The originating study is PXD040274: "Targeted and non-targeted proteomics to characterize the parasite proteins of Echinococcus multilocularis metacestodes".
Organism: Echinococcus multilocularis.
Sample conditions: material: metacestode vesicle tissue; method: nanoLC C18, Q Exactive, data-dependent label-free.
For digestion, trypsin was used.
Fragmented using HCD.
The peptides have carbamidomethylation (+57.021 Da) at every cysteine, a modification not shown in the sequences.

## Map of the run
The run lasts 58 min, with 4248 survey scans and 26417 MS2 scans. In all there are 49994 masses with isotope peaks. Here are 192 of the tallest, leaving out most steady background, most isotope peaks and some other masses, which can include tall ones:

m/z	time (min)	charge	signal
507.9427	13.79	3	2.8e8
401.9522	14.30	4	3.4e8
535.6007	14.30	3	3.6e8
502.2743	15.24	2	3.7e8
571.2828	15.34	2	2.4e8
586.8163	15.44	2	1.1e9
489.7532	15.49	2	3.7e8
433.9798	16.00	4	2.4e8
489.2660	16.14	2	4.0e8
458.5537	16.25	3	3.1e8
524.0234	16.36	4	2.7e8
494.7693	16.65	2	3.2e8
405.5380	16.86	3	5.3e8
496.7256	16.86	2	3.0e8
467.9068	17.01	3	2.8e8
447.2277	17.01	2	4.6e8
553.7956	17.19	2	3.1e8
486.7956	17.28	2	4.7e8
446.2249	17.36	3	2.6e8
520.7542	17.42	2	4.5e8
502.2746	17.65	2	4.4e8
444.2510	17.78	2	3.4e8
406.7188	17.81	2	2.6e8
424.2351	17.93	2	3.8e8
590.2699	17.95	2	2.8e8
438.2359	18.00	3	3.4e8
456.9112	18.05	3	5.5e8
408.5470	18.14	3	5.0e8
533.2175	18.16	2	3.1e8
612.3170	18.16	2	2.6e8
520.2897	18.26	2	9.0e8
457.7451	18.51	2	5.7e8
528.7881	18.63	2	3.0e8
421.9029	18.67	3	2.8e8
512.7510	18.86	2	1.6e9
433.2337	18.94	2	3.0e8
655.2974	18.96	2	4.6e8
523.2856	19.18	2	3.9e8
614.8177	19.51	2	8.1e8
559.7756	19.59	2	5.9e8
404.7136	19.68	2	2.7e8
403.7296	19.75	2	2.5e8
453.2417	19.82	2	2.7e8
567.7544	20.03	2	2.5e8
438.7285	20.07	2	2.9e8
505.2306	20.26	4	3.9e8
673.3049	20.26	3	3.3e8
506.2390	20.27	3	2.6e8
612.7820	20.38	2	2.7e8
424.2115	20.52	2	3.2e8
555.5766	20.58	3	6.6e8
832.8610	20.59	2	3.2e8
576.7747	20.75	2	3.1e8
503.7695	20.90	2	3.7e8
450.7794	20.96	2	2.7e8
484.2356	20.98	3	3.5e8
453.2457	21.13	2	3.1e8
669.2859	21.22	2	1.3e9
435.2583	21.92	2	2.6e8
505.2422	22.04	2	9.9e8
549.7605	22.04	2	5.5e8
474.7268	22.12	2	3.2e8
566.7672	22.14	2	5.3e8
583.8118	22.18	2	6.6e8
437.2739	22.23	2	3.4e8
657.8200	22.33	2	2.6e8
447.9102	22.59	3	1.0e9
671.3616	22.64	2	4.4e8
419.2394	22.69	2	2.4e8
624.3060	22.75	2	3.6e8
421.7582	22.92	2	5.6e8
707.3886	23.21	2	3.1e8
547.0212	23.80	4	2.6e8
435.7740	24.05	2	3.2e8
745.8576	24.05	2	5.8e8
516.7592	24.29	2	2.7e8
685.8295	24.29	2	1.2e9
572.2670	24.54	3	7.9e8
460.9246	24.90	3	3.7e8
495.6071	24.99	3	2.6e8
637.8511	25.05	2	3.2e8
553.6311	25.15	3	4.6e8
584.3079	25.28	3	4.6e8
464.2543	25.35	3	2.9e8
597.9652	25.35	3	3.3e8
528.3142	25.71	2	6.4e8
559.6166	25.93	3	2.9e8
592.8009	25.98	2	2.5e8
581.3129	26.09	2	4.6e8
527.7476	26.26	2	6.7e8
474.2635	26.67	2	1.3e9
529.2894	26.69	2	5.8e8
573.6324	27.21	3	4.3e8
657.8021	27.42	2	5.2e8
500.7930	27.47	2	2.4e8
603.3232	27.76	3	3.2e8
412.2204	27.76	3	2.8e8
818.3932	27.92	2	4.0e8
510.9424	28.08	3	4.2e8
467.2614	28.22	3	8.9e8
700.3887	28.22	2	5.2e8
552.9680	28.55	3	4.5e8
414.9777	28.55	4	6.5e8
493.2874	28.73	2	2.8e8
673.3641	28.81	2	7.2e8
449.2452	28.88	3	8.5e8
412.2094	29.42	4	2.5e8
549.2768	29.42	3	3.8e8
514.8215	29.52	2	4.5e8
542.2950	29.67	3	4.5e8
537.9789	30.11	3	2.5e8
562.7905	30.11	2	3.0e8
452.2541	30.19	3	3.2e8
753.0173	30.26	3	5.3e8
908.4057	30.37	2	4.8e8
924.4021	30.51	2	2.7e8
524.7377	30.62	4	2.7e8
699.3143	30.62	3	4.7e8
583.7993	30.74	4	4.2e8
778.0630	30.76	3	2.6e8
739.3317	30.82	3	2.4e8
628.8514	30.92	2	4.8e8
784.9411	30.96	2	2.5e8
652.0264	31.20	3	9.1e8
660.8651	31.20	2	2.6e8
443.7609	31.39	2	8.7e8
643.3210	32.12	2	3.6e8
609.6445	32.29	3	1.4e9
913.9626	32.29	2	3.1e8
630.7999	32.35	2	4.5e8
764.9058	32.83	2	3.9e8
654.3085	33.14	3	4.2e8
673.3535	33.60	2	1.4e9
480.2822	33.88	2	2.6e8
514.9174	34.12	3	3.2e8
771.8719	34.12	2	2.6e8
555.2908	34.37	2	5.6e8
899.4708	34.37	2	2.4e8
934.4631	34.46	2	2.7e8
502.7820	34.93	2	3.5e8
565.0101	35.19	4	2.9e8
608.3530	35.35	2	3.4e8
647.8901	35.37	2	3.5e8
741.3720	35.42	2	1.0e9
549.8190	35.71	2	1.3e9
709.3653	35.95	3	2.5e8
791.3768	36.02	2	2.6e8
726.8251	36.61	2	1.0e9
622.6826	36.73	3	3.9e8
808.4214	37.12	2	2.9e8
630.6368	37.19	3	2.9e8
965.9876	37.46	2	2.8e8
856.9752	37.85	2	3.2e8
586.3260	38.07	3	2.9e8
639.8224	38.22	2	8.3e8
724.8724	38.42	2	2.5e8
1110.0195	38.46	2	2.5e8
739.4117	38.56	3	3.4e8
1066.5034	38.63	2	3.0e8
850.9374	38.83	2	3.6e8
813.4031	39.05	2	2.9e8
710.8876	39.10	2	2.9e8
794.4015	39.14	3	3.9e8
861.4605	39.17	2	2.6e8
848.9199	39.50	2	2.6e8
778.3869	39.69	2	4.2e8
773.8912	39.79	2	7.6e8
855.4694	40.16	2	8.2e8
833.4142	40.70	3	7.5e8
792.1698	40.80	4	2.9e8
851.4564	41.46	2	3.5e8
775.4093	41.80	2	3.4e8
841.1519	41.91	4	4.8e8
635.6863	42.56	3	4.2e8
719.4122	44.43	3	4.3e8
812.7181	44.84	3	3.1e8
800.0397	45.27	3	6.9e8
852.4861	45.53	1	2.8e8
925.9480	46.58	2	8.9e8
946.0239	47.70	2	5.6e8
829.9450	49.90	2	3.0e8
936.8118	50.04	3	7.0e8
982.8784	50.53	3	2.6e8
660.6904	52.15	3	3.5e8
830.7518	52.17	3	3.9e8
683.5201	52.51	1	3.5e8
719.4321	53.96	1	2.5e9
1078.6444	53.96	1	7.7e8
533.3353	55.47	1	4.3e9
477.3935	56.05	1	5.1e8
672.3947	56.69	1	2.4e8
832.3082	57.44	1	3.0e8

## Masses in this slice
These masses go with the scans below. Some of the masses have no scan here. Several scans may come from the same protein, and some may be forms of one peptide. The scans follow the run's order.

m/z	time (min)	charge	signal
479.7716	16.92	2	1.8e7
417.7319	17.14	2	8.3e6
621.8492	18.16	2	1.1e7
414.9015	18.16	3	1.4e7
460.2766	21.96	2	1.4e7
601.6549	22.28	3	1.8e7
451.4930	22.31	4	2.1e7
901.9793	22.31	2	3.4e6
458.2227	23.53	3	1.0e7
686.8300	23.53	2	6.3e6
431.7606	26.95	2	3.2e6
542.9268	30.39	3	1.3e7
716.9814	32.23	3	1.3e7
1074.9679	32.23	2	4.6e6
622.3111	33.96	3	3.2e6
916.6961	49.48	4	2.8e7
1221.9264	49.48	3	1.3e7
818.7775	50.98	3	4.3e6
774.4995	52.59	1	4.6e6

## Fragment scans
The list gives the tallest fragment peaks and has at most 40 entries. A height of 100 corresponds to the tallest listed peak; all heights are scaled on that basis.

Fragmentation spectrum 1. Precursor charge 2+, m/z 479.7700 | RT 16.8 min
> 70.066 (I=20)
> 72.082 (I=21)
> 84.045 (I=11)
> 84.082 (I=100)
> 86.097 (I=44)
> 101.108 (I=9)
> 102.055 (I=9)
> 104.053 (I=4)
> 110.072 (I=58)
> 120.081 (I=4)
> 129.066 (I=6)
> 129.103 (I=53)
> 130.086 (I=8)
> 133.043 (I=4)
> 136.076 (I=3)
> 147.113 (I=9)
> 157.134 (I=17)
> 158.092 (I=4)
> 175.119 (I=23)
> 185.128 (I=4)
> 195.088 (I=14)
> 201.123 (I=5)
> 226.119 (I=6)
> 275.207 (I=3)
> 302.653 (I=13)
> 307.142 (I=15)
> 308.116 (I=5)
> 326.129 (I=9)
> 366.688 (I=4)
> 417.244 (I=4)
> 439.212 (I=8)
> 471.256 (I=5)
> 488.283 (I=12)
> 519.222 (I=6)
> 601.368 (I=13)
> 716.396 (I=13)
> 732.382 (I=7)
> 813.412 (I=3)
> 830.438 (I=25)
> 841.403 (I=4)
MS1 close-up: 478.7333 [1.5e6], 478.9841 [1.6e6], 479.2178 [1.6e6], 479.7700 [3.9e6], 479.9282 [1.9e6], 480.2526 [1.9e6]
Best match: KNDLALER, secure
Protein: Major vault protein (EmuJ_000142500, M5A7J4)
Explained peaks:
> 70.066 (I=20) [unassigned]
> 72.082 (I=21) [unassigned]
> 84.045 (I=11) [E-H2O immonium]
> 84.082 (I=100) [K-NH3 immonium]
> 86.097 (I=44) [L/I immonium]
> 101.108 (I=9) [a1]
> 102.055 (I=9) [E immonium]
> 104.053 (I=4) [unassigned]
> 110.072 (I=58) [unassigned]
> 120.081 (I=4) [unassigned]
> 129.066 (I=6) [unassigned]
> 129.103 (I=53) [unassigned]
> 130.086 (I=8) [unassigned]
> 133.043 (I=4) [unassigned]
> 136.076 (I=3) [unassigned]
> 147.113 (I=9) [unassigned]
> 157.134 (I=17) [unassigned]
> 158.092 (I=4) [y1-NH3]
> 175.119 (I=23) [y1]
> 185.128 (I=4) [unassigned]
> 195.088 (I=14) [unassigned]
> 201.123 (I=5) [unassigned]
> 226.119 (I=6) [b2-NH3]
> 275.207 (I=3) [unassigned]
> 302.653 (I=13) [unassigned]
> 307.142 (I=15) [unassigned]
> 308.116 (I=5) [unassigned]
> 326.129 (I=9) [unassigned]
> 366.688 (I=4) [unassigned]
> 417.244 (I=4) [y3]
> 439.212 (I=8) [unassigned]
> 471.256 (I=5) [b4]
> 488.283 (I=12) [y4]
> 519.222 (I=6) [unassigned]
> 601.368 (I=13) [y5]
> 716.396 (I=13) [y6]
> 732.382 (I=7) [unassigned]
> 813.412 (I=3) [y7-NH3]
> 830.438 (I=25) [y7]
> 841.403 (I=4) [unassigned]

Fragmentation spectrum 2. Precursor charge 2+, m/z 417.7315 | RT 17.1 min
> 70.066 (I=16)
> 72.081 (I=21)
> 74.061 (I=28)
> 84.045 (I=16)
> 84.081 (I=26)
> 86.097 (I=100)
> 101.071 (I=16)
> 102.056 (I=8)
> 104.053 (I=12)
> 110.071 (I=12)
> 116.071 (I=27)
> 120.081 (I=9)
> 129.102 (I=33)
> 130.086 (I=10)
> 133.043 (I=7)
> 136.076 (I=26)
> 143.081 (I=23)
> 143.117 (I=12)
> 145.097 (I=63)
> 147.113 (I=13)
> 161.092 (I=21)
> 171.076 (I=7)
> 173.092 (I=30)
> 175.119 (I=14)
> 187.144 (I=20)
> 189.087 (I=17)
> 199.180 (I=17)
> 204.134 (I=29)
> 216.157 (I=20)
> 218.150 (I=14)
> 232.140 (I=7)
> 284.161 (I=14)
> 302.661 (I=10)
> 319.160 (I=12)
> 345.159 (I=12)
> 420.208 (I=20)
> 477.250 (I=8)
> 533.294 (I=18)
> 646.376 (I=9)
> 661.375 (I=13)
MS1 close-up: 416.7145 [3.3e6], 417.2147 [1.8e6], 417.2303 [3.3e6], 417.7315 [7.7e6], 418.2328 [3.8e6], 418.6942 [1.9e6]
Best match: STLITDGK, secure
Protein: Major vault protein (EmuJ_000142500, M5A7J4)
Explained peaks:
> 70.066 (I=16) [unassigned]
> 72.081 (I=21) [unassigned]
> 74.061 (I=28) [T immonium]
> 84.045 (I=16) [unassigned]
> 84.081 (I=26) [K-NH3 immonium]
> 86.097 (I=100) [L/I immonium]
> 101.071 (I=16) [unassigned]
> 102.056 (I=8) [unassigned]
> 104.053 (I=12) [unassigned]
> 110.071 (I=12) [unassigned]
> 116.071 (I=27) [unassigned]
> 120.081 (I=9) [unassigned]
> 129.102 (I=33) [y1-H2O]
> 130.086 (I=10) [y1-NH3]
> 133.043 (I=7) [unassigned]
> 136.076 (I=26) [unassigned]
> 143.081 (I=23) [unassigned]
> 143.117 (I=12) [unassigned]
> 145.097 (I=63) [unassigned]
> 147.113 (I=13) [y1]
> 161.092 (I=21) [a2]
> 171.076 (I=7) [b2-H2O]
> 173.092 (I=30) [unassigned]
> 175.119 (I=14) [unassigned]
> 187.144 (I=20) [unassigned]
> 189.087 (I=17) [b2]
> 199.180 (I=17) [unassigned]
> 204.134 (I=29) [y2]
> 216.157 (I=20) [unassigned]
> 218.150 (I=14) [unassigned]
> 232.140 (I=7) [unassigned]
> 284.161 (I=14) [b3-H2O]
> 302.661 (I=10) [unassigned]
> 319.160 (I=12) [y3]
> 345.159 (I=12) [unassigned]
> 420.208 (I=20) [y4]
> 477.250 (I=8) [unassigned]
> 533.294 (I=18) [y5]
> 646.376 (I=9) [y6]
> 661.375 (I=13) [unassigned]

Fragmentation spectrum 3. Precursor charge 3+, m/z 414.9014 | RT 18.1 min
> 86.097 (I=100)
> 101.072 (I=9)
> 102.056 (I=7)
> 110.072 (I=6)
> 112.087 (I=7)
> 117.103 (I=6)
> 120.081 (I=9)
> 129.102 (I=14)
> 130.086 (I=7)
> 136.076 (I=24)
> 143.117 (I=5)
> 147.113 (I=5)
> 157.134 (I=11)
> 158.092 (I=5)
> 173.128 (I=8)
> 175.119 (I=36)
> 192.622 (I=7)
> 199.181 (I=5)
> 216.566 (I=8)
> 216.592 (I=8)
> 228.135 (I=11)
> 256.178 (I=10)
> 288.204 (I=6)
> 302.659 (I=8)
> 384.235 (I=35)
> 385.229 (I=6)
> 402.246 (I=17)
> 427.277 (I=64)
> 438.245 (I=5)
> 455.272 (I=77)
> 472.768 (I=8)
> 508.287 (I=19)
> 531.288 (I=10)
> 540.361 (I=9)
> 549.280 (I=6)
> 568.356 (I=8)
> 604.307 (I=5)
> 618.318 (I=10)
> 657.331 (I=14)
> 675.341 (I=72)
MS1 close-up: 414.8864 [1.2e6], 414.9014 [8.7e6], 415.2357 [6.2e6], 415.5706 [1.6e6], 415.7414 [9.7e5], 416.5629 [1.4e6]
Best match: RVQAIGSENLR, secure
Protein: Major vault protein (EmuJ_000142500, M5A7J4)
Explained peaks:
> 86.097 (I=100) [L/I immonium]
> 101.072 (I=9) [Q immonium]
> 102.056 (I=7) [E immonium]
> 110.072 (I=6) [unassigned]
> 112.087 (I=7) [R-NH3 immonium]
> 117.103 (I=6) [unassigned]
> 120.081 (I=9) [b2-NH3++]
> 129.102 (I=14) [unassigned]
> 130.086 (I=7) [unassigned]
> 136.076 (I=24) [unassigned]
> 143.117 (I=5) [unassigned]
> 147.113 (I=5) [unassigned]
> 157.134 (I=11) [unassigned]
> 158.092 (I=5) [y1-NH3]
> 173.128 (I=8) [unassigned]
> 175.119 (I=36) [y1]
> 192.622 (I=7) [b3++]
> 199.181 (I=5) [unassigned]
> 216.566 (I=8) [unassigned]
> 216.592 (I=8) [unassigned]
> 228.135 (I=11) [VQ internal]
> 256.178 (I=10) [b2]
> 288.204 (I=6) [y2]
> 302.659 (I=8) [unassigned]
> 384.235 (I=35) [b3]
> 385.229 (I=6) [unassigned]
> 402.246 (I=17) [y3]
> 427.277 (I=64) [a4]
> 438.245 (I=5) [b4-NH3]
> 455.272 (I=77) [b4]
> 472.768 (I=8) [unassigned]
> 508.287 (I=19) [unassigned]
> 531.288 (I=10) [y4]
> 540.361 (I=9) [a5]
> 549.280 (I=6) [unassigned]
> 568.356 (I=8) [b5]
> 604.307 (I=5) [unassigned]
> 618.318 (I=10) [y5]
> 657.331 (I=14) [y6-H2O]
> 675.341 (I=72) [y6]

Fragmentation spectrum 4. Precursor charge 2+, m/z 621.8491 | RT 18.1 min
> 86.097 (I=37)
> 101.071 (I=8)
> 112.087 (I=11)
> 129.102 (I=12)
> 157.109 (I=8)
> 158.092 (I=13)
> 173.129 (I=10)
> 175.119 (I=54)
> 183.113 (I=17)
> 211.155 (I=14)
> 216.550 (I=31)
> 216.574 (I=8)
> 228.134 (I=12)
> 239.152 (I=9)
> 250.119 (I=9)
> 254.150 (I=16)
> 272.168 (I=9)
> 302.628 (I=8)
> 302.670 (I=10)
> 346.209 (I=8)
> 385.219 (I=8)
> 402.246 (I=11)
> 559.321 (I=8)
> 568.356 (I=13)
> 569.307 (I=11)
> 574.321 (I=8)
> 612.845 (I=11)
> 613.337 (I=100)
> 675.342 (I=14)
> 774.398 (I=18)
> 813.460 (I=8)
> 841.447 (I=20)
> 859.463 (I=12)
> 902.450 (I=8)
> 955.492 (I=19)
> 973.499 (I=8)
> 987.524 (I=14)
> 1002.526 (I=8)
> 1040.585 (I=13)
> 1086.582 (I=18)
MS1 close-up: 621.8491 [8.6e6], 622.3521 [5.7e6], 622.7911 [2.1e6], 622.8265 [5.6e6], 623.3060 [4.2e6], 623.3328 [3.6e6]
Same neutral mass as scan 3, in a different charge state and at about the same time. Shared peaks include that scan's b5, y1, y3 and y6.
Best match: RVQAIGSENLR, secure
Protein: Major vault protein (EmuJ_000142500, M5A7J4)
Explained peaks:
> 86.097 (I=37) [L/I immonium]
> 101.071 (I=8) [Q immonium]
> 112.087 (I=11) [R-NH3 immonium]
> 129.102 (I=12) [unassigned]
> 157.109 (I=8) [y1-H2O]
> 158.092 (I=13) [y1-NH3]
> 173.129 (I=10) [unassigned]
> 175.119 (I=54) [y1]
> 183.113 (I=17) [unassigned]
> 211.155 (I=14) [unassigned]
> 216.550 (I=31) [unassigned]
> 216.574 (I=8) [unassigned]
> 228.134 (I=12) [VQ internal]
> 239.152 (I=9) [b2-NH3]
> 250.119 (I=9) [unassigned]
> 254.150 (I=16) [unassigned]
> 272.168 (I=9) [unassigned]
> 302.628 (I=8) [unassigned]
> 302.670 (I=10) [unassigned]
> 346.209 (I=8) [unassigned]
> 385.219 (I=8) [y3-NH3]
> 402.246 (I=11) [y3]
> 559.321 (I=8) [unassigned]
> 568.356 (I=13) [b5]
> 569.307 (I=11) [unassigned]
> 574.321 (I=8) [unassigned]
> 612.845 (I=11) [parent-H2O++]
> 613.337 (I=100) [parent-NH3++]
> 675.342 (I=14) [y6]
> 774.398 (I=18) [unassigned]
> 813.460 (I=8) [a8]
> 841.447 (I=20) [b8]
> 859.463 (I=12) [y8]
> 902.450 (I=8) [unassigned]
> 955.492 (I=19) [b9]
> 973.499 (I=8) [unassigned]
> 987.524 (I=14) [y9]
> 1002.526 (I=8) [unassigned]
> 1040.585 (I=13) [unassigned]
> 1086.582 (I=18) [y10]
Looks chimeric with: VTAAQAEVEAQK (2+, m/z 622.83): y3 346.209, y5 574.321, y7 774.398, y9 973.499

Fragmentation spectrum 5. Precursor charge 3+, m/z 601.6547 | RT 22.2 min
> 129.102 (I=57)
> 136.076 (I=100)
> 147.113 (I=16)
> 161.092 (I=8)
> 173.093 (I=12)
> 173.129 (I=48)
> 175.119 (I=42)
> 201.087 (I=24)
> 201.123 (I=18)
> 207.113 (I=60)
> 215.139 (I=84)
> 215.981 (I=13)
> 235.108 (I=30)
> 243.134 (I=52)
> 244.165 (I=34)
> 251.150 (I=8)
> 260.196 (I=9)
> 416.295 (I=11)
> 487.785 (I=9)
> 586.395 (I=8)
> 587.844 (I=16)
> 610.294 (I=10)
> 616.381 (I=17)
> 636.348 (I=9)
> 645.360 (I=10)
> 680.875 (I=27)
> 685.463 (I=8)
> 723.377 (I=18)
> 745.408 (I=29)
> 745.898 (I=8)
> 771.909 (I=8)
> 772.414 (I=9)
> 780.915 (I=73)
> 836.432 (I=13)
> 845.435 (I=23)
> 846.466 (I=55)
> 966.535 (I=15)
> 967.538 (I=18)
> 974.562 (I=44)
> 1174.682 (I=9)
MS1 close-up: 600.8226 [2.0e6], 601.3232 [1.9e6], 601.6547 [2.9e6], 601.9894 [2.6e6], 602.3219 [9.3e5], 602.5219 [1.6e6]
Best match: LEAEADSIKTEAEIKR, secure
Protein: Major vault protein (EmuJ_000142500, M5A7J4)
Explained peaks:
> 129.102 (I=57) [unassigned]
> 136.076 (I=100) [unassigned]
> 147.113 (I=16) [unassigned]
> 161.092 (I=8) [unassigned]
> 173.093 (I=12) [EA-CO internal]
> 173.129 (I=48) [SI-CO internal]
> 175.119 (I=42) [y1]
> 201.087 (I=24) [EA internal]
> 201.123 (I=18) [SI internal]
> 207.113 (I=60) [unassigned]
> 215.139 (I=84) [a2]
> 215.981 (I=13) [unassigned]
> 235.108 (I=30) [unassigned]
> 243.134 (I=52) [b2]
> 244.165 (I=34) [unassigned]
> 251.150 (I=8) [unassigned]
> 260.196 (I=9) [unassigned]
> 416.295 (I=11) [y3]
> 487.785 (I=9) [y8++]
> 586.395 (I=8) [unassigned]
> 587.844 (I=16) [y10++]
> 610.294 (I=10) [unassigned]
> 616.381 (I=17) [y5]
> 636.348 (I=9) [y11-H2O++]
> 645.360 (I=10) [y11++]
> 680.875 (I=27) [y12++]
> 685.463 (I=8) [unassigned]
> 723.377 (I=18) [unassigned]
> 745.408 (I=29) [unassigned]
> 745.898 (I=8) [unassigned]
> 771.909 (I=8) [y14-H2O++]
> 772.414 (I=9) [y14-H2O++ isotope]
> 780.915 (I=73) [y14++]
> 836.432 (I=13) [y15-H2O++]
> 845.435 (I=23) [y15++]
> 846.466 (I=55) [y7]
> 966.535 (I=15) [unassigned]
> 967.538 (I=18) [unassigned]
> 974.562 (I=44) [y8]
> 1174.682 (I=9) [y10]

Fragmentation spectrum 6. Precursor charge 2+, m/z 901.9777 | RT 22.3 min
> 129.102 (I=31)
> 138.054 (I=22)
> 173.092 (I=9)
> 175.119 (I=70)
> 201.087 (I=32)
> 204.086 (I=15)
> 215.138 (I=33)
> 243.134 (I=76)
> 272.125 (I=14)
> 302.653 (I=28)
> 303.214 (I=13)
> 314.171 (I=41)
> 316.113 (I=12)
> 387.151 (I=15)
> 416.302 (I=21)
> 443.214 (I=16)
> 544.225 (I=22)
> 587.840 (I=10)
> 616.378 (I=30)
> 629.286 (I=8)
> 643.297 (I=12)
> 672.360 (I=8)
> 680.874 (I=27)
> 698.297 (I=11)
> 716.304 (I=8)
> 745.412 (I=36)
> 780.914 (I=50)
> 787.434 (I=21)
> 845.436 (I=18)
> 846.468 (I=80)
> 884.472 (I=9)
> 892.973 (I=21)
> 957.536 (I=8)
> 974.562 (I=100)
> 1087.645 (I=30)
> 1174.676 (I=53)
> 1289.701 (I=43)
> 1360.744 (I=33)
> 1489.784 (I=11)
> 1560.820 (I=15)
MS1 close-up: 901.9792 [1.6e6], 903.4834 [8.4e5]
The same neutral mass as scan 5, in a different charge state and at about the same time. Shared peaks include that scan's y5, y7, y8, y10, y10++, y12++, y14++ and y15++.
Best match: LEAEADSIKTEAEIKR, secure
Protein: Major vault protein (EmuJ_000142500, M5A7J4)
Explained peaks:
> 129.102 (I=31) [unassigned]
> 138.054 (I=22) [unassigned]
> 173.092 (I=9) [EA-CO internal]
> 175.119 (I=70) [y1]
> 201.087 (I=32) [EA internal]
> 204.086 (I=15) [unassigned]
> 215.138 (I=33) [a2]
> 243.134 (I=76) [b2]
> 272.125 (I=14) [AEA internal]
> 302.653 (I=28) [unassigned]
> 303.214 (I=13) [y2]
> 314.171 (I=41) [b3]
> 316.113 (I=12) [EAD internal]
> 387.151 (I=15) [AEAD internal]
> 416.302 (I=21) [y3]
> 443.214 (I=16) [b4]
> 544.225 (I=22) [unassigned]
> 587.840 (I=10) [y10++]
> 616.378 (I=30) [y5]
> 629.286 (I=8) [unassigned]
> 643.297 (I=12) [unassigned]
> 672.360 (I=8) [y12-NH3++]
> 680.874 (I=27) [y12++]
> 698.297 (I=11) [b7-H2O]
> 716.304 (I=8) [b7]
> 745.412 (I=36) [y6]
> 780.914 (I=50) [y14++]
> 787.434 (I=21) [unassigned]
> 845.436 (I=18) [y15++]
> 846.468 (I=80) [y7]
> 884.472 (I=9) [unassigned]
> 892.973 (I=21) [parent-H2O++]
> 957.536 (I=8) [y8-NH3]
> 974.562 (I=100) [y8]
> 1087.645 (I=30) [y9]
> 1174.676 (I=53) [y10]
> 1289.701 (I=43) [y11]
> 1360.744 (I=33) [y12]
> 1489.784 (I=11) [y13]
> 1560.820 (I=15) [y14]

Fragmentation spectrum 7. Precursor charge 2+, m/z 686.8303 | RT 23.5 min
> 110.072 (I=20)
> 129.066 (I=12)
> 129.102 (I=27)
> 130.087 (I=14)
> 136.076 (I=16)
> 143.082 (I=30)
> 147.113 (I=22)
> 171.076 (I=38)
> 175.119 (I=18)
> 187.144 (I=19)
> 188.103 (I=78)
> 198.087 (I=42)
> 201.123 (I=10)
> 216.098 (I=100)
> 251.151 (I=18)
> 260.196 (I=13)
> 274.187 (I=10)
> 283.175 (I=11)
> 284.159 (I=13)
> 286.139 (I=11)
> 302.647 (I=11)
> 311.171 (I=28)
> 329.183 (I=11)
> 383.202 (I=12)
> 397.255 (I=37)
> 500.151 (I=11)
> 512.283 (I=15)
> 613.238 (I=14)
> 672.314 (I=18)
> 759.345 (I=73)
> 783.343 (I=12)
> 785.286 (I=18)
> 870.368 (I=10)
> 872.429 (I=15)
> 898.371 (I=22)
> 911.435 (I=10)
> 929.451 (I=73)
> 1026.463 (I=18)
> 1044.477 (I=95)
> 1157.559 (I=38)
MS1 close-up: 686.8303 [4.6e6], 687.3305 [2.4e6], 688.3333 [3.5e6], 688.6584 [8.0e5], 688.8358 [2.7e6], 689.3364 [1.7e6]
Best match: NTLDGLSCDHLK, secure
Protein: Dolichyl-diphosphooligosaccharide--protein glycosyltransferase subunit 2 (EmuJ_000365000, A0A068Y2B5)
Explained peaks:
> 110.072 (I=20) [H immonium]
> 129.066 (I=12) [unassigned]
> 129.102 (I=27) [y1-H2O]
> 130.087 (I=14) [y1-NH3]
> 136.076 (I=16) [unassigned]
> 143.082 (I=30) [unassigned]
> 147.113 (I=22) [y1]
> 171.076 (I=38) [unassigned]
> 175.119 (I=18) [unassigned]
> 187.144 (I=19) [unassigned]
> 188.103 (I=78) [a2]
> 198.087 (I=42) [b2-H2O]
> 201.123 (I=10) [LS internal]
> 216.098 (I=100) [b2]
> 251.151 (I=18) [HL internal]
> 260.196 (I=13) [y2]
> 274.187 (I=10) [unassigned]
> 283.175 (I=11) [unassigned]
> 284.159 (I=13) [unassigned]
> 286.139 (I=11) [LDG internal]
> 302.647 (I=11) [unassigned]
> 311.171 (I=28) [b3-H2O]
> 329.183 (I=11) [b3]
> 383.202 (I=12) [unassigned]
> 397.255 (I=37) [y3]
> 500.151 (I=11) [unassigned]
> 512.283 (I=15) [y4]
> 613.238 (I=14) [unassigned]
> 672.314 (I=18) [y5]
> 759.345 (I=73) [y6]
> 783.343 (I=12) [unassigned]
> 785.286 (I=18) [unassigned]
> 870.368 (I=10) [unassigned]
> 872.429 (I=15) [y7]
> 898.371 (I=22) [unassigned]
> 911.435 (I=10) [y8-H2O]
> 929.451 (I=73) [y8]
> 1026.463 (I=18) [y9-H2O]
> 1044.477 (I=95) [y9]
> 1157.559 (I=38) [y10]

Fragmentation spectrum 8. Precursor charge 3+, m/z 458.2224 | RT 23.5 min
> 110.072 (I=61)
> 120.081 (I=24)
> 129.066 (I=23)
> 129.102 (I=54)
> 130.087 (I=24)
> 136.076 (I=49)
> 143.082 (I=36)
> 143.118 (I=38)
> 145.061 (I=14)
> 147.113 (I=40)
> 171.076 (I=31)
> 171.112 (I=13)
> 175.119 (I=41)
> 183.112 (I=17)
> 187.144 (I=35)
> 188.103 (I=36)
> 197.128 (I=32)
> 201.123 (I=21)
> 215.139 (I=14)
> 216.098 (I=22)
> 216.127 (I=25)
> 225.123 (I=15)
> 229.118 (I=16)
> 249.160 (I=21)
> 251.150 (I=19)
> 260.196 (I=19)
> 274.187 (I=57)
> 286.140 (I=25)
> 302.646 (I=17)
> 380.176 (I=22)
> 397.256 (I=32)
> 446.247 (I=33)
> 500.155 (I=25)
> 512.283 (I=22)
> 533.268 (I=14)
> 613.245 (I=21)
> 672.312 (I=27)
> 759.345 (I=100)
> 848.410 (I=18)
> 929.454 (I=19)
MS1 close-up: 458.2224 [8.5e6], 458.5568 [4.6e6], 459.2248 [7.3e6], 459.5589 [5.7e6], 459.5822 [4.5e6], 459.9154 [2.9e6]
The same neutral mass as scan 7, at another charge and at about the same time. Shared peaks include scan 7's b2, y1, y2, y3, y4, y5, y6 and y8.
Best match: NTLDGLSCDHLK, secure
Protein: Dolichyl-diphosphooligosaccharide--protein glycosyltransferase subunit 2 (EmuJ_000365000, A0A068Y2B5)
Explained peaks:
> 110.072 (I=61) [H immonium]
> 120.081 (I=24) [unassigned]
> 129.066 (I=23) [unassigned]
> 129.102 (I=54) [y1-H2O]
> 130.087 (I=24) [y1-NH3]
> 136.076 (I=49) [unassigned]
> 143.082 (I=36) [unassigned]
> 143.118 (I=38) [unassigned]
> 145.061 (I=14) [unassigned]
> 147.113 (I=40) [y1]
> 171.076 (I=31) [unassigned]
> 171.112 (I=13) [unassigned]
> 175.119 (I=41) [unassigned]
> 183.112 (I=17) [unassigned]
> 187.144 (I=35) [unassigned]
> 188.103 (I=36) [a2]
> 197.128 (I=32) [unassigned]
> 201.123 (I=21) [unassigned]
> 215.139 (I=14) [unassigned]
> 216.098 (I=22) [b2]
> 216.127 (I=25) [unassigned]
> 225.123 (I=15) [unassigned]
> 229.118 (I=16) [unassigned]
> 249.160 (I=21) [unassigned]
> 251.150 (I=19) [unassigned]
> 260.196 (I=19) [y2]
> 274.187 (I=57) [unassigned]
> 286.140 (I=25) [LDG internal]
> 302.646 (I=17) [unassigned]
> 380.176 (I=22) [y6++]
> 397.256 (I=32) [y3]
> 446.247 (I=33) [unassigned]
> 500.155 (I=25) [SCDH internal]
> 512.283 (I=22) [y4]
> 533.268 (I=14) [unassigned]
> 613.245 (I=21) [unassigned]
> 672.312 (I=27) [y5]
> 759.345 (I=100) [y6]
> 848.410 (I=18) [unassigned]
> 929.454 (I=19) [y8]

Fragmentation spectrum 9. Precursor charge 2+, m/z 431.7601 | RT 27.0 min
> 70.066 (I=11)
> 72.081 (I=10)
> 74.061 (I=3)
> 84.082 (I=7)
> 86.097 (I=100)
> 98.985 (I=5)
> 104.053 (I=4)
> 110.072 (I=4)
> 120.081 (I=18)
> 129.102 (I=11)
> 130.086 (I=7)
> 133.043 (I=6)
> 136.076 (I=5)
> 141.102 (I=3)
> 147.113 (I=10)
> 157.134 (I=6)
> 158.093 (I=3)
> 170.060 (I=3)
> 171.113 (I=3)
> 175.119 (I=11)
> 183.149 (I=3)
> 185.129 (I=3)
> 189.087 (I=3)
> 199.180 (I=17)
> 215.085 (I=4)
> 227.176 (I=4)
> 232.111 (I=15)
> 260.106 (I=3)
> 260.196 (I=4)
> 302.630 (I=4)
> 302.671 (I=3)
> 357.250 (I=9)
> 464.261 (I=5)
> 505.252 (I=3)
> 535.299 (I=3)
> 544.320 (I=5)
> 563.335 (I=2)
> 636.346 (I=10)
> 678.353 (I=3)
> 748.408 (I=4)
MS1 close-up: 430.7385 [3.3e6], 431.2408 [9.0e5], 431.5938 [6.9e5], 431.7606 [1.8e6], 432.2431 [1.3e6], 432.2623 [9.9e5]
Best match: LLTAFAAR, secure
Protein: Dolichyl-diphosphooligosaccharide--protein glycosyltransferase subunit 2 (EmuJ_000365000, A0A068Y2B5)
Explained peaks:
> 70.066 (I=11) [unassigned]
> 72.081 (I=10) [unassigned]
> 74.061 (I=3) [T immonium]
> 84.082 (I=7) [unassigned]
> 86.097 (I=100) [L/I immonium]
> 98.985 (I=5) [unassigned]
> 104.053 (I=4) [unassigned]
> 110.072 (I=4) [unassigned]
> 120.081 (I=18) [F immonium]
> 129.102 (I=11) [unassigned]
> 130.086 (I=7) [unassigned]
> 133.043 (I=6) [unassigned]
> 136.076 (I=5) [unassigned]
> 141.102 (I=3) [unassigned]
> 147.113 (I=10) [unassigned]
> 157.134 (I=6) [unassigned]
> 158.093 (I=3) [y1-NH3]
> 170.060 (I=3) [unassigned]
> 171.113 (I=3) [unassigned]
> 175.119 (I=11) [y1]
> 183.149 (I=3) [unassigned]
> 185.129 (I=3) [unassigned]
> 189.087 (I=3) [unassigned]
> 199.180 (I=17) [a2]
> 215.085 (I=4) [unassigned]
> 227.176 (I=4) [b2]
> 232.111 (I=15) [unassigned]
> 260.106 (I=3) [unassigned]
> 260.196 (I=4) [unassigned]
> 302.630 (I=4) [unassigned]
> 302.671 (I=3) [unassigned]
> 357.250 (I=9) [unassigned]
> 464.261 (I=5) [y4]
> 505.252 (I=3) [unassigned]
> 535.299 (I=3) [y5]
> 544.320 (I=5) [unassigned]
> 563.335 (I=2) [unassigned]
> 636.346 (I=10) [y6]
> 678.353 (I=3) [unassigned]
> 748.408 (I=4) [unassigned]

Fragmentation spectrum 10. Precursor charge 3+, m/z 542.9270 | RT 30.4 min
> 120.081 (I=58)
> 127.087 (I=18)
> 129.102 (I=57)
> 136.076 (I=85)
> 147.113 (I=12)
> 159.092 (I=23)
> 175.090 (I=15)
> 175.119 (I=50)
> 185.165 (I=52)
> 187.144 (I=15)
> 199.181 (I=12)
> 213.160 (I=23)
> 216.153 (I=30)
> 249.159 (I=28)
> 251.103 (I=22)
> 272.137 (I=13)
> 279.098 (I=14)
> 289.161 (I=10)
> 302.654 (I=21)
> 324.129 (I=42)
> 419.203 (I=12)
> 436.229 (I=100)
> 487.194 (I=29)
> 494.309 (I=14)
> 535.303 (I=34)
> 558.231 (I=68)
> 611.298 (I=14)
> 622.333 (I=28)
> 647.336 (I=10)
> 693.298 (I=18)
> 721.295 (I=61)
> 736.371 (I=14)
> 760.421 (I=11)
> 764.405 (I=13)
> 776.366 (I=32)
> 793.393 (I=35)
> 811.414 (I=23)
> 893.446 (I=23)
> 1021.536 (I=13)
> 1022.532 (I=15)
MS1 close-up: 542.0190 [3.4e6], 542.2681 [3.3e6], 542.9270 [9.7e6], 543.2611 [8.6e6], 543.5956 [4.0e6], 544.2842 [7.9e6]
Best match: DAHYAYIGNSVFNR, secure
Protein: Dolichyl-diphosphooligosaccharide--protein glycosyltransferase subunit 2 (EmuJ_000365000, A0A068Y2B5)
Explained peaks:
> 120.081 (I=58) [F immonium]
> 127.087 (I=18) [unassigned]
> 129.102 (I=57) [unassigned]
> 136.076 (I=85) [Y immonium]
> 147.113 (I=12) [unassigned]
> 159.092 (I=23) [unassigned]
> 175.090 (I=15) [unassigned]
> 175.119 (I=50) [y1]
> 185.165 (I=52) [unassigned]
> 187.144 (I=15) [unassigned]
> 199.181 (I=12) [unassigned]
> 213.160 (I=23) [unassigned]
> 216.153 (I=30) [unassigned]
> 249.159 (I=28) [unassigned]
> 251.103 (I=22) [unassigned]
> 272.137 (I=13) [y2-NH3]
> 279.098 (I=14) [unassigned]
> 289.161 (I=10) [y2]
> 302.654 (I=21) [unassigned]
> 324.129 (I=42) [b3]
> 419.203 (I=12) [y3-NH3]
> 436.229 (I=100) [y3]
> 487.194 (I=29) [b4]
> 494.309 (I=14) [unassigned]
> 535.303 (I=34) [y4]
> 558.231 (I=68) [b5]
> 611.298 (I=14) [unassigned]
> 622.333 (I=28) [y5]
> 647.336 (I=10) [unassigned]
> 693.298 (I=18) [a6]
> 721.295 (I=61) [b6]
> 736.371 (I=14) [y6]
> 760.421 (I=11) [unassigned]
> 764.405 (I=13) [unassigned]
> 776.366 (I=32) [y7-NH3]
> 793.393 (I=35) [y7]
> 811.414 (I=23) [unassigned]
> 893.446 (I=23) [unassigned]
> 1021.536 (I=13) [unassigned]
> 1022.532 (I=15) [unassigned]

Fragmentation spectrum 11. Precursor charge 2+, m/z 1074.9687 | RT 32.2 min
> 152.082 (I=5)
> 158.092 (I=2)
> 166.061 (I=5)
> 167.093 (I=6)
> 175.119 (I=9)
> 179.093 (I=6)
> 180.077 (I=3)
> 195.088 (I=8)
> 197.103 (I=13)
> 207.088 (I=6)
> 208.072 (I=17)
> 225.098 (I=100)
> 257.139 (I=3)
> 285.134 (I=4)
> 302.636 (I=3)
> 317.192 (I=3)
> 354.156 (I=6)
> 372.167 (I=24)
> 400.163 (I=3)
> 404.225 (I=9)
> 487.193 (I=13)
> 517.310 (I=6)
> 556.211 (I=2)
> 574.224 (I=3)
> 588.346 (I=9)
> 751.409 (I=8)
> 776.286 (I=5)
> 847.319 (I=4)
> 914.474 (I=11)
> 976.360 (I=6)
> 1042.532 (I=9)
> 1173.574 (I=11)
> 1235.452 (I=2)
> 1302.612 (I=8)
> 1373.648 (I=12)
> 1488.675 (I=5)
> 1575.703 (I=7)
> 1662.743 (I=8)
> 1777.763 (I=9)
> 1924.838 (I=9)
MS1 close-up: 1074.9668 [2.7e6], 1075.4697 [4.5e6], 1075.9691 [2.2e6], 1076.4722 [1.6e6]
Best match: SHFDSSDAEMQYYALSAAR, secure
Protein: Dolichyl-diphosphooligosaccharide--protein glycosyltransferase subunit 2 (EmuJ_000365000, A0A068Y2B5)
Explained peaks:
> 152.082 (I=5) [unassigned]
> 158.092 (I=2) [y1-NH3]
> 166.061 (I=5) [unassigned]
> 167.093 (I=6) [unassigned]
> 175.119 (I=9) [y1]
> 179.093 (I=6) [unassigned]
> 180.077 (I=3) [unassigned]
> 195.088 (I=8) [unassigned]
> 197.103 (I=13) [a2]
> 207.088 (I=6) [b2-H2O]
> 208.072 (I=17) [unassigned]
> 225.098 (I=100) [b2]
> 257.139 (I=3) [HF-CO internal]
> 285.134 (I=4) [HF internal]
> 302.636 (I=3) [unassigned]
> 317.192 (I=3) [y3]
> 354.156 (I=6) [b3-H2O]
> 372.167 (I=24) [b3]
> 400.163 (I=3) [HFD internal]
> 404.225 (I=9) [y4]
> 487.193 (I=13) [b4]
> 517.310 (I=6) [y5]
> 556.211 (I=2) [b5-H2O]
> 574.224 (I=3) [b5]
> 588.346 (I=9) [y6]
> 751.409 (I=8) [y7]
> 776.286 (I=5) [b7]
> 847.319 (I=4) [b8]
> 914.474 (I=11) [y8]
> 976.360 (I=6) [b9]
> 1042.532 (I=9) [y9]
> 1173.574 (I=11) [y10]
> 1235.452 (I=2) [b11]
> 1302.612 (I=8) [y11]
> 1373.648 (I=12) [y12]
> 1488.675 (I=5) [y13]
> 1575.703 (I=7) [y14]
> 1662.743 (I=8) [y15]
> 1777.763 (I=9) [y16]
> 1924.838 (I=9) [y17]

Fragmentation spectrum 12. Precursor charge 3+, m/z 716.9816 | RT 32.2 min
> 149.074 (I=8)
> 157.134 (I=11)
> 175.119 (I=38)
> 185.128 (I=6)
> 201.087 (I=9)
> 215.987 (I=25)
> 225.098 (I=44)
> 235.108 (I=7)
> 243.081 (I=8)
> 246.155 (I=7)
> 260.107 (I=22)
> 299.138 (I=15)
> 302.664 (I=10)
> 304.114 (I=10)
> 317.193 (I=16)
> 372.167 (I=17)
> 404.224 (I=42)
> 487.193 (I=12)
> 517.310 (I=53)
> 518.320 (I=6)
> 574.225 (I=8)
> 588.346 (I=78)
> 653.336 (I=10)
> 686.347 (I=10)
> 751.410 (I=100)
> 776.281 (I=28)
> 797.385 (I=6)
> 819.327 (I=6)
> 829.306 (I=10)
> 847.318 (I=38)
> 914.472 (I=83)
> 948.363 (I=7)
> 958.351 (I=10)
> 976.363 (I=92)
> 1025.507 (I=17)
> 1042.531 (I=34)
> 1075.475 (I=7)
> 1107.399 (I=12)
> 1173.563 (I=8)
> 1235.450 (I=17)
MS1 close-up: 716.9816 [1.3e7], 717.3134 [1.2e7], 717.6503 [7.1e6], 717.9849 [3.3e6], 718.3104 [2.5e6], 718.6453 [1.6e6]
Same neutral mass as scan 11, in a different charge state and at about the same time. The peaks in common include scan 11's y3, y4, y5, y6, y7, y8, y9 and y10.
Best match: SHFDSSDAEMQYYALSAAR, secure
Protein: Dolichyl-diphosphooligosaccharide--protein glycosyltransferase subunit 2 (EmuJ_000365000, A0A068Y2B5)
Explained peaks:
> 149.074 (I=8) [unassigned]
> 157.134 (I=11) [AL-CO internal]
> 175.119 (I=38) [y1]
> 185.128 (I=6) [AL internal]
> 201.087 (I=9) [AE internal]
> 215.987 (I=25) [unassigned]
> 225.098 (I=44) [b2]
> 235.108 (I=7) [YA internal]
> 243.081 (I=8) [unassigned]
> 246.155 (I=7) [y2]
> 260.107 (I=22) [MQ internal]
> 299.138 (I=15) [unassigned]
> 302.664 (I=10) [unassigned]
> 304.114 (I=10) [unassigned]
> 317.193 (I=16) [y3]
> 372.167 (I=17) [b3]
> 404.224 (I=42) [y4]
> 487.193 (I=12) [b4]
> 517.310 (I=53) [y5]
> 518.320 (I=6) [unassigned]
> 574.225 (I=8) [b5]
> 588.346 (I=78) [y6]
> 653.336 (I=10) [unassigned]
> 686.347 (I=10) [unassigned]
> 751.410 (I=100) [y7]
> 776.281 (I=28) [b7]
> 797.385 (I=6) [unassigned]
> 819.327 (I=6) [a8]
> 829.306 (I=10) [b8-H2O]
> 847.318 (I=38) [b8]
> 914.472 (I=83) [y8]
> 948.363 (I=7) [a9]
> 958.351 (I=10) [b9-H2O]
> 976.363 (I=92) [b9]
> 1025.507 (I=17) [y9-NH3]
> 1042.531 (I=34) [y9]
> 1075.475 (I=7) [unassigned]
> 1107.399 (I=12) [b10]
> 1173.563 (I=8) [y10]
> 1235.450 (I=17) [unassigned]

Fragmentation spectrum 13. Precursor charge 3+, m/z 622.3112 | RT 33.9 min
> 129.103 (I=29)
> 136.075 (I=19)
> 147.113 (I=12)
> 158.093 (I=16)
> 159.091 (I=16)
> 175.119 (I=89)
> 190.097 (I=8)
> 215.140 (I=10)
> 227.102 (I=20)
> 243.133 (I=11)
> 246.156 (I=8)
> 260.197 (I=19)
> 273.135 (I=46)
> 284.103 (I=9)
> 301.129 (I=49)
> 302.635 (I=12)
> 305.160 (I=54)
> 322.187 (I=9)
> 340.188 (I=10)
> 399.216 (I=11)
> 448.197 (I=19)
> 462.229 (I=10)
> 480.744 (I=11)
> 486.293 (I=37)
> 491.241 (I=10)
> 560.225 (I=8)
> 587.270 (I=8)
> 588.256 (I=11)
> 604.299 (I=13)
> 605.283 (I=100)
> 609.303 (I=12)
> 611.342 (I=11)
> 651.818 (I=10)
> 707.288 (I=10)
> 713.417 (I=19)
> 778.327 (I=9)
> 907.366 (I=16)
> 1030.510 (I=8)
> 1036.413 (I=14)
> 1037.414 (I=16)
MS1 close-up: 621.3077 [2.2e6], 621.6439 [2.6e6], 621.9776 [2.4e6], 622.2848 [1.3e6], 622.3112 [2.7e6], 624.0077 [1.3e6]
Best match: not identified

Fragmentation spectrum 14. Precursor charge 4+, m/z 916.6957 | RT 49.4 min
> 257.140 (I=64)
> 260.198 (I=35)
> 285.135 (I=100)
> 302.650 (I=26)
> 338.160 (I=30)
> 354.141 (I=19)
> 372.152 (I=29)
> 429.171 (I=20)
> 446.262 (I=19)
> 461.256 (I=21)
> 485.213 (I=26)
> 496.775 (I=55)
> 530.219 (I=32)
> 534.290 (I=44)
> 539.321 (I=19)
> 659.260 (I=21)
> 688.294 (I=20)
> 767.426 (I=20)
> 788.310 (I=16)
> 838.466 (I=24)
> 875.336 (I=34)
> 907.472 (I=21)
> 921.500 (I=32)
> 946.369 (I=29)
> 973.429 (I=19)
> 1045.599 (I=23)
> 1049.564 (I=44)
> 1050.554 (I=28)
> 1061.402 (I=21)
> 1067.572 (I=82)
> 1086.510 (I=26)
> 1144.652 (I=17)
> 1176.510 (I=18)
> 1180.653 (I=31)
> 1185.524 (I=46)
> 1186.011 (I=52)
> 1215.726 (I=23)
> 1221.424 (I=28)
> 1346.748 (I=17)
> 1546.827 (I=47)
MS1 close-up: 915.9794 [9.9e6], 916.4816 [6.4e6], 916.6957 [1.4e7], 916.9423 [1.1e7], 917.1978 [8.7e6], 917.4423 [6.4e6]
Best match: TPINLLDATAGLIGQTSGIVHNAALCDASEETGHTD with an M+1 precursor, favoured; else TPINLLDATAGLIGQTSGIVHN[Deamidated]AALCDASEETGHTD, outside chance
Protein: Major vault protein (EmuJ_000142500, M5A7J4)
Explained peaks, assuming the first:
> 257.140 (I=64) [unassigned]
> 260.198 (I=35) [unassigned]
> 285.135 (I=100) [unassigned]
> 302.650 (I=26) [unassigned]
> 338.160 (I=30) [unassigned]
> 354.141 (I=19) [y3-H2O]
> 372.152 (I=29) [y3]
> 429.171 (I=20) [y4]
> 446.262 (I=19) [unassigned]
> 461.256 (I=21) [unassigned]
> 485.213 (I=26) [unassigned]
> 496.775 (I=55) [unassigned]
> 530.219 (I=32) [y5]
> 534.290 (I=44) [unassigned]
> 539.321 (I=19) [b5]
> 659.260 (I=21) [y6]
> 688.294 (I=20) [unassigned]
> 767.426 (I=20) [b7]
> 788.310 (I=16) [y7]
> 838.466 (I=24) [b8]
> 875.336 (I=34) [y8]
> 907.472 (I=21) [unassigned]
> 921.500 (I=32) [b9-H2O]
> 946.369 (I=29) [y9]
> 973.429 (I=19) [unassigned]
> 1045.599 (I=23) [unassigned]
> 1049.564 (I=44) [b11-H2O]
> 1050.554 (I=28) [b11-NH3]
> 1061.402 (I=21) [y10]
> 1067.572 (I=82) [b11]
> 1086.510 (I=26) [unassigned]
> 1144.652 (I=17) [unassigned]
> 1176.510 (I=18) [y23-H2O++]
> 1180.653 (I=31) [b12]
> 1185.524 (I=46) [y23++]
> 1186.011 (I=52) [unassigned]
> 1215.726 (I=23) [unassigned]
> 1221.424 (I=28) [y11]
> 1346.748 (I=17) [unassigned]
> 1546.827 (I=47) [unassigned]

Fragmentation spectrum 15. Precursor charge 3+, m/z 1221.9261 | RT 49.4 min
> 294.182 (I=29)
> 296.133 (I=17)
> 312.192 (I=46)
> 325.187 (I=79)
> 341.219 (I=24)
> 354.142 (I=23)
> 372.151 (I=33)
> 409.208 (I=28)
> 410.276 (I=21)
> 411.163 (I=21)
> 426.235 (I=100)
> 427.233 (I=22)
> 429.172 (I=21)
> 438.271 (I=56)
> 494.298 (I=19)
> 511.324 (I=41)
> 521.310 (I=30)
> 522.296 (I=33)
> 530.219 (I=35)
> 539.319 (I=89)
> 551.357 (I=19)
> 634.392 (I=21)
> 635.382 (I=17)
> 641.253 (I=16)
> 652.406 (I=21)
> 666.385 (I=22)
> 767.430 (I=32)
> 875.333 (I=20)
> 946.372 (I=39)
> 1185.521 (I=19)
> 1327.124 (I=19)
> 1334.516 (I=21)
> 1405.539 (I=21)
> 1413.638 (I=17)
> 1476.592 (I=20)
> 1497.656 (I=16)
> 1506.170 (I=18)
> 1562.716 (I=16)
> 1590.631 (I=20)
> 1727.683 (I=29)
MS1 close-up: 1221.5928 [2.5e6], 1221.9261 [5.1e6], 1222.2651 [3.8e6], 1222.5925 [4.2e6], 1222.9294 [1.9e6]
Best match: TPINLLDATAGLIGQTSGIVHNAALCDASEETGHTD with an M+1 precursor, probable
Protein: Major vault protein (EmuJ_000142500, M5A7J4)
Explained peaks:
> 294.182 (I=29) [b3-H2O]
> 296.133 (I=17) [TGH internal]
> 312.192 (I=46) [b3]
> 325.187 (I=79) [PIN internal]
> 341.219 (I=24) [INL internal]
> 354.142 (I=23) [y3-H2O]
> 372.151 (I=33) [y3]
> 409.208 (I=28) [b4-NH3]
> 410.276 (I=21) [unassigned]
> 411.163 (I=21) [y4-H2O]
> 426.235 (I=100) [b4]
> 427.233 (I=22) [unassigned]
> 429.172 (I=21) [y4]
> 438.271 (I=56) [PINL internal]
> 494.298 (I=19) [unassigned]
> 511.324 (I=41) [a5]
> 521.310 (I=30) [b5-H2O]
> 522.296 (I=33) [b5-NH3]
> 530.219 (I=35) [y5]
> 539.319 (I=89) [b5]
> 551.357 (I=19) [PINLL internal]
> 634.392 (I=21) [b6-H2O]
> 635.382 (I=17) [b6-NH3]
> 641.253 (I=16) [y6-H2O]
> 652.406 (I=21) [b6]
> 666.385 (I=22) [PINLLD internal]
> 767.430 (I=32) [b7]
> 875.333 (I=20) [y8]
> 946.372 (I=39) [y9]
> 1185.521 (I=19) [y23++]
> 1327.124 (I=19) [y26++]
> 1334.516 (I=21) [y12]
> 1405.539 (I=21) [y13]
> 1413.638 (I=17) [unassigned]
> 1476.592 (I=20) [y14]
> 1497.656 (I=16) [y30-NH3++]
> 1506.170 (I=18) [y30++]
> 1562.716 (I=16) [y31++]
> 1590.631 (I=20) [y15]
> 1727.683 (I=29) [y16]

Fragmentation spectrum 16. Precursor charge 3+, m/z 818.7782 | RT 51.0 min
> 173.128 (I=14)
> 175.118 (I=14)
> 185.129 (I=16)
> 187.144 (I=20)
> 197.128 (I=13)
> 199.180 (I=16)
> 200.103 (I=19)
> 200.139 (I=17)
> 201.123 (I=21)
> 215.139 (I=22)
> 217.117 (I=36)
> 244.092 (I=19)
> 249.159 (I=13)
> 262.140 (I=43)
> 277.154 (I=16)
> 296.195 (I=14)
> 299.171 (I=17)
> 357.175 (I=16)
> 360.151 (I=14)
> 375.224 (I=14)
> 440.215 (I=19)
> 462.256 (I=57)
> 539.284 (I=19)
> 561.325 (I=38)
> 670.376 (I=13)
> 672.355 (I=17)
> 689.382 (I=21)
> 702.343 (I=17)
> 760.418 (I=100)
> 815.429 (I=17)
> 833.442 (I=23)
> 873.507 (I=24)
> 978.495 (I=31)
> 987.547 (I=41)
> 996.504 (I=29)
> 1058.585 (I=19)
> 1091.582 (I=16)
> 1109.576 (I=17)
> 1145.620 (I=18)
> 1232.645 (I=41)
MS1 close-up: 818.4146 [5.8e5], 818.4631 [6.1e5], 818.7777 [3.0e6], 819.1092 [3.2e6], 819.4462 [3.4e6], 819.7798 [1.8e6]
Best match: LTVDQLYYLISSANIAQVSIDK, secure
Protein: Dolichyl-diphosphooligosaccharide--protein glycosyltransferase subunit 2 (EmuJ_000365000, A0A068Y2B5)
Explained peaks:
> 173.128 (I=14) [TV-CO internal]
> 175.118 (I=14) [unassigned]
> 185.129 (I=16) [IA internal]
> 187.144 (I=20) [a2]
> 197.128 (I=13) [b2-H2O]
> 199.180 (I=16) [unassigned]
> 200.103 (I=19) [AQ internal]
> 200.139 (I=17) [unassigned]
> 201.123 (I=21) [TV internal]
> 215.139 (I=22) [b2]
> 217.117 (I=36) [unassigned]
> 244.092 (I=19) [DQ internal]
> 249.159 (I=13) [LY-CO internal]
> 262.140 (I=43) [y2]
> 277.154 (I=16) [LY internal]
> 296.195 (I=14) [b3-H2O]
> 299.171 (I=17) [ANI internal]
> 357.175 (I=16) [DQL internal]
> 360.151 (I=14) [SSAN internal]
> 375.224 (I=14) [y3]
> 440.215 (I=19) [LYY internal]
> 462.256 (I=57) [y4]
> 539.284 (I=19) [b5-H2O]
> 561.325 (I=38) [y5]
> 670.376 (I=13) [b6]
> 672.355 (I=17) [y6-NH3]
> 689.382 (I=21) [y6]
> 702.343 (I=17) [unassigned]
> 760.418 (I=100) [y7]
> 815.429 (I=17) [b7-H2O]
> 833.442 (I=23) [b7]
> 873.507 (I=24) [y8]
> 978.495 (I=31) [b8-H2O]
> 987.547 (I=41) [y9]
> 996.504 (I=29) [b8]
> 1058.585 (I=19) [y10]
> 1091.582 (I=16) [b9-H2O]
> 1109.576 (I=17) [unassigned]
> 1145.620 (I=18) [y11]
> 1232.645 (I=41) [y12]

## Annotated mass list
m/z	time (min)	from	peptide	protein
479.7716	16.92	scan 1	KNDLALER	Major vault protein (M5A7J4)
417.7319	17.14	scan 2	STLITDGK	Major vault protein (M5A7J4)
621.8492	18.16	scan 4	RVQAIGSENLR	Major vault protein (M5A7J4)
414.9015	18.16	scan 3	RVQAIGSENLR	Major vault protein (M5A7J4)
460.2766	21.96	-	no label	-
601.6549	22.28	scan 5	LEAEADSIKTEAEIKR	Major vault protein (M5A7J4)
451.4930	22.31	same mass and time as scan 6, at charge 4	LEAEADSIKTEAEIKR	Major vault protein (M5A7J4)
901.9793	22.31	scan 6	LEAEADSIKTEAEIKR	Major vault protein (M5A7J4)
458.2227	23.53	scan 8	NTLDGLSCDHLK	Dolichyl-diphosphooligosaccharide--protein glycosyltransferase subunit 2 (A0A068Y2B5)
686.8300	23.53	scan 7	NTLDGLSCDHLK	Dolichyl-diphosphooligosaccharide--protein glycosyltransferase subunit 2 (A0A068Y2B5)
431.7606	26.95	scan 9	LLTAFAAR	Dolichyl-diphosphooligosaccharide--protein glycosyltransferase subunit 2 (A0A068Y2B5)
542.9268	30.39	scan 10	DAHYAYIGNSVFNR	Dolichyl-diphosphooligosaccharide--protein glycosyltransferase subunit 2 (A0A068Y2B5)
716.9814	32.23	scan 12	SHFDSSDAEMQYYALSAAR	Dolichyl-diphosphooligosaccharide--protein glycosyltransferase subunit 2 (A0A068Y2B5)
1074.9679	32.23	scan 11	SHFDSSDAEMQYYALSAAR	Dolichyl-diphosphooligosaccharide--protein glycosyltransferase subunit 2 (A0A068Y2B5)
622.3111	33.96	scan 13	no label	-
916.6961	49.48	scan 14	TPINLLDATAGLIGQTSGIVHNAALCDASEETGHTD with an M+1 precursor (uncertain)	Major vault protein (M5A7J4)
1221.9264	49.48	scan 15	TPINLLDATAGLIGQTSGIVHNAALCDASEETGHTD with an M+1 precursor	Major vault protein (M5A7J4)
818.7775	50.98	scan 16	LTVDQLYYLISSANIAQVSIDK	Dolichyl-diphosphooligosaccharide--protein glycosyltransferase subunit 2 (A0A068Y2B5)
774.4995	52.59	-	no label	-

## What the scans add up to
- Scans 1, 2, 3, 4, 5, 6, 14 and 15: 5 peptides of Major vault protein (EmuJ_000142500, M5A7J4). These scans cover residues 743-758, 773-780, 795-805 and 826-869 of its 869 residues.
- Scans 7, 8, 9, 10, 11, 12 and 16: 5 peptides of Dolichyl-diphosphooligosaccharide--protein glycosyltransferase subunit 2 (EmuJ_000365000, A0A068Y2B5). These scans cover residues 54-98, 122-143 and 149-156 of its 693 residues.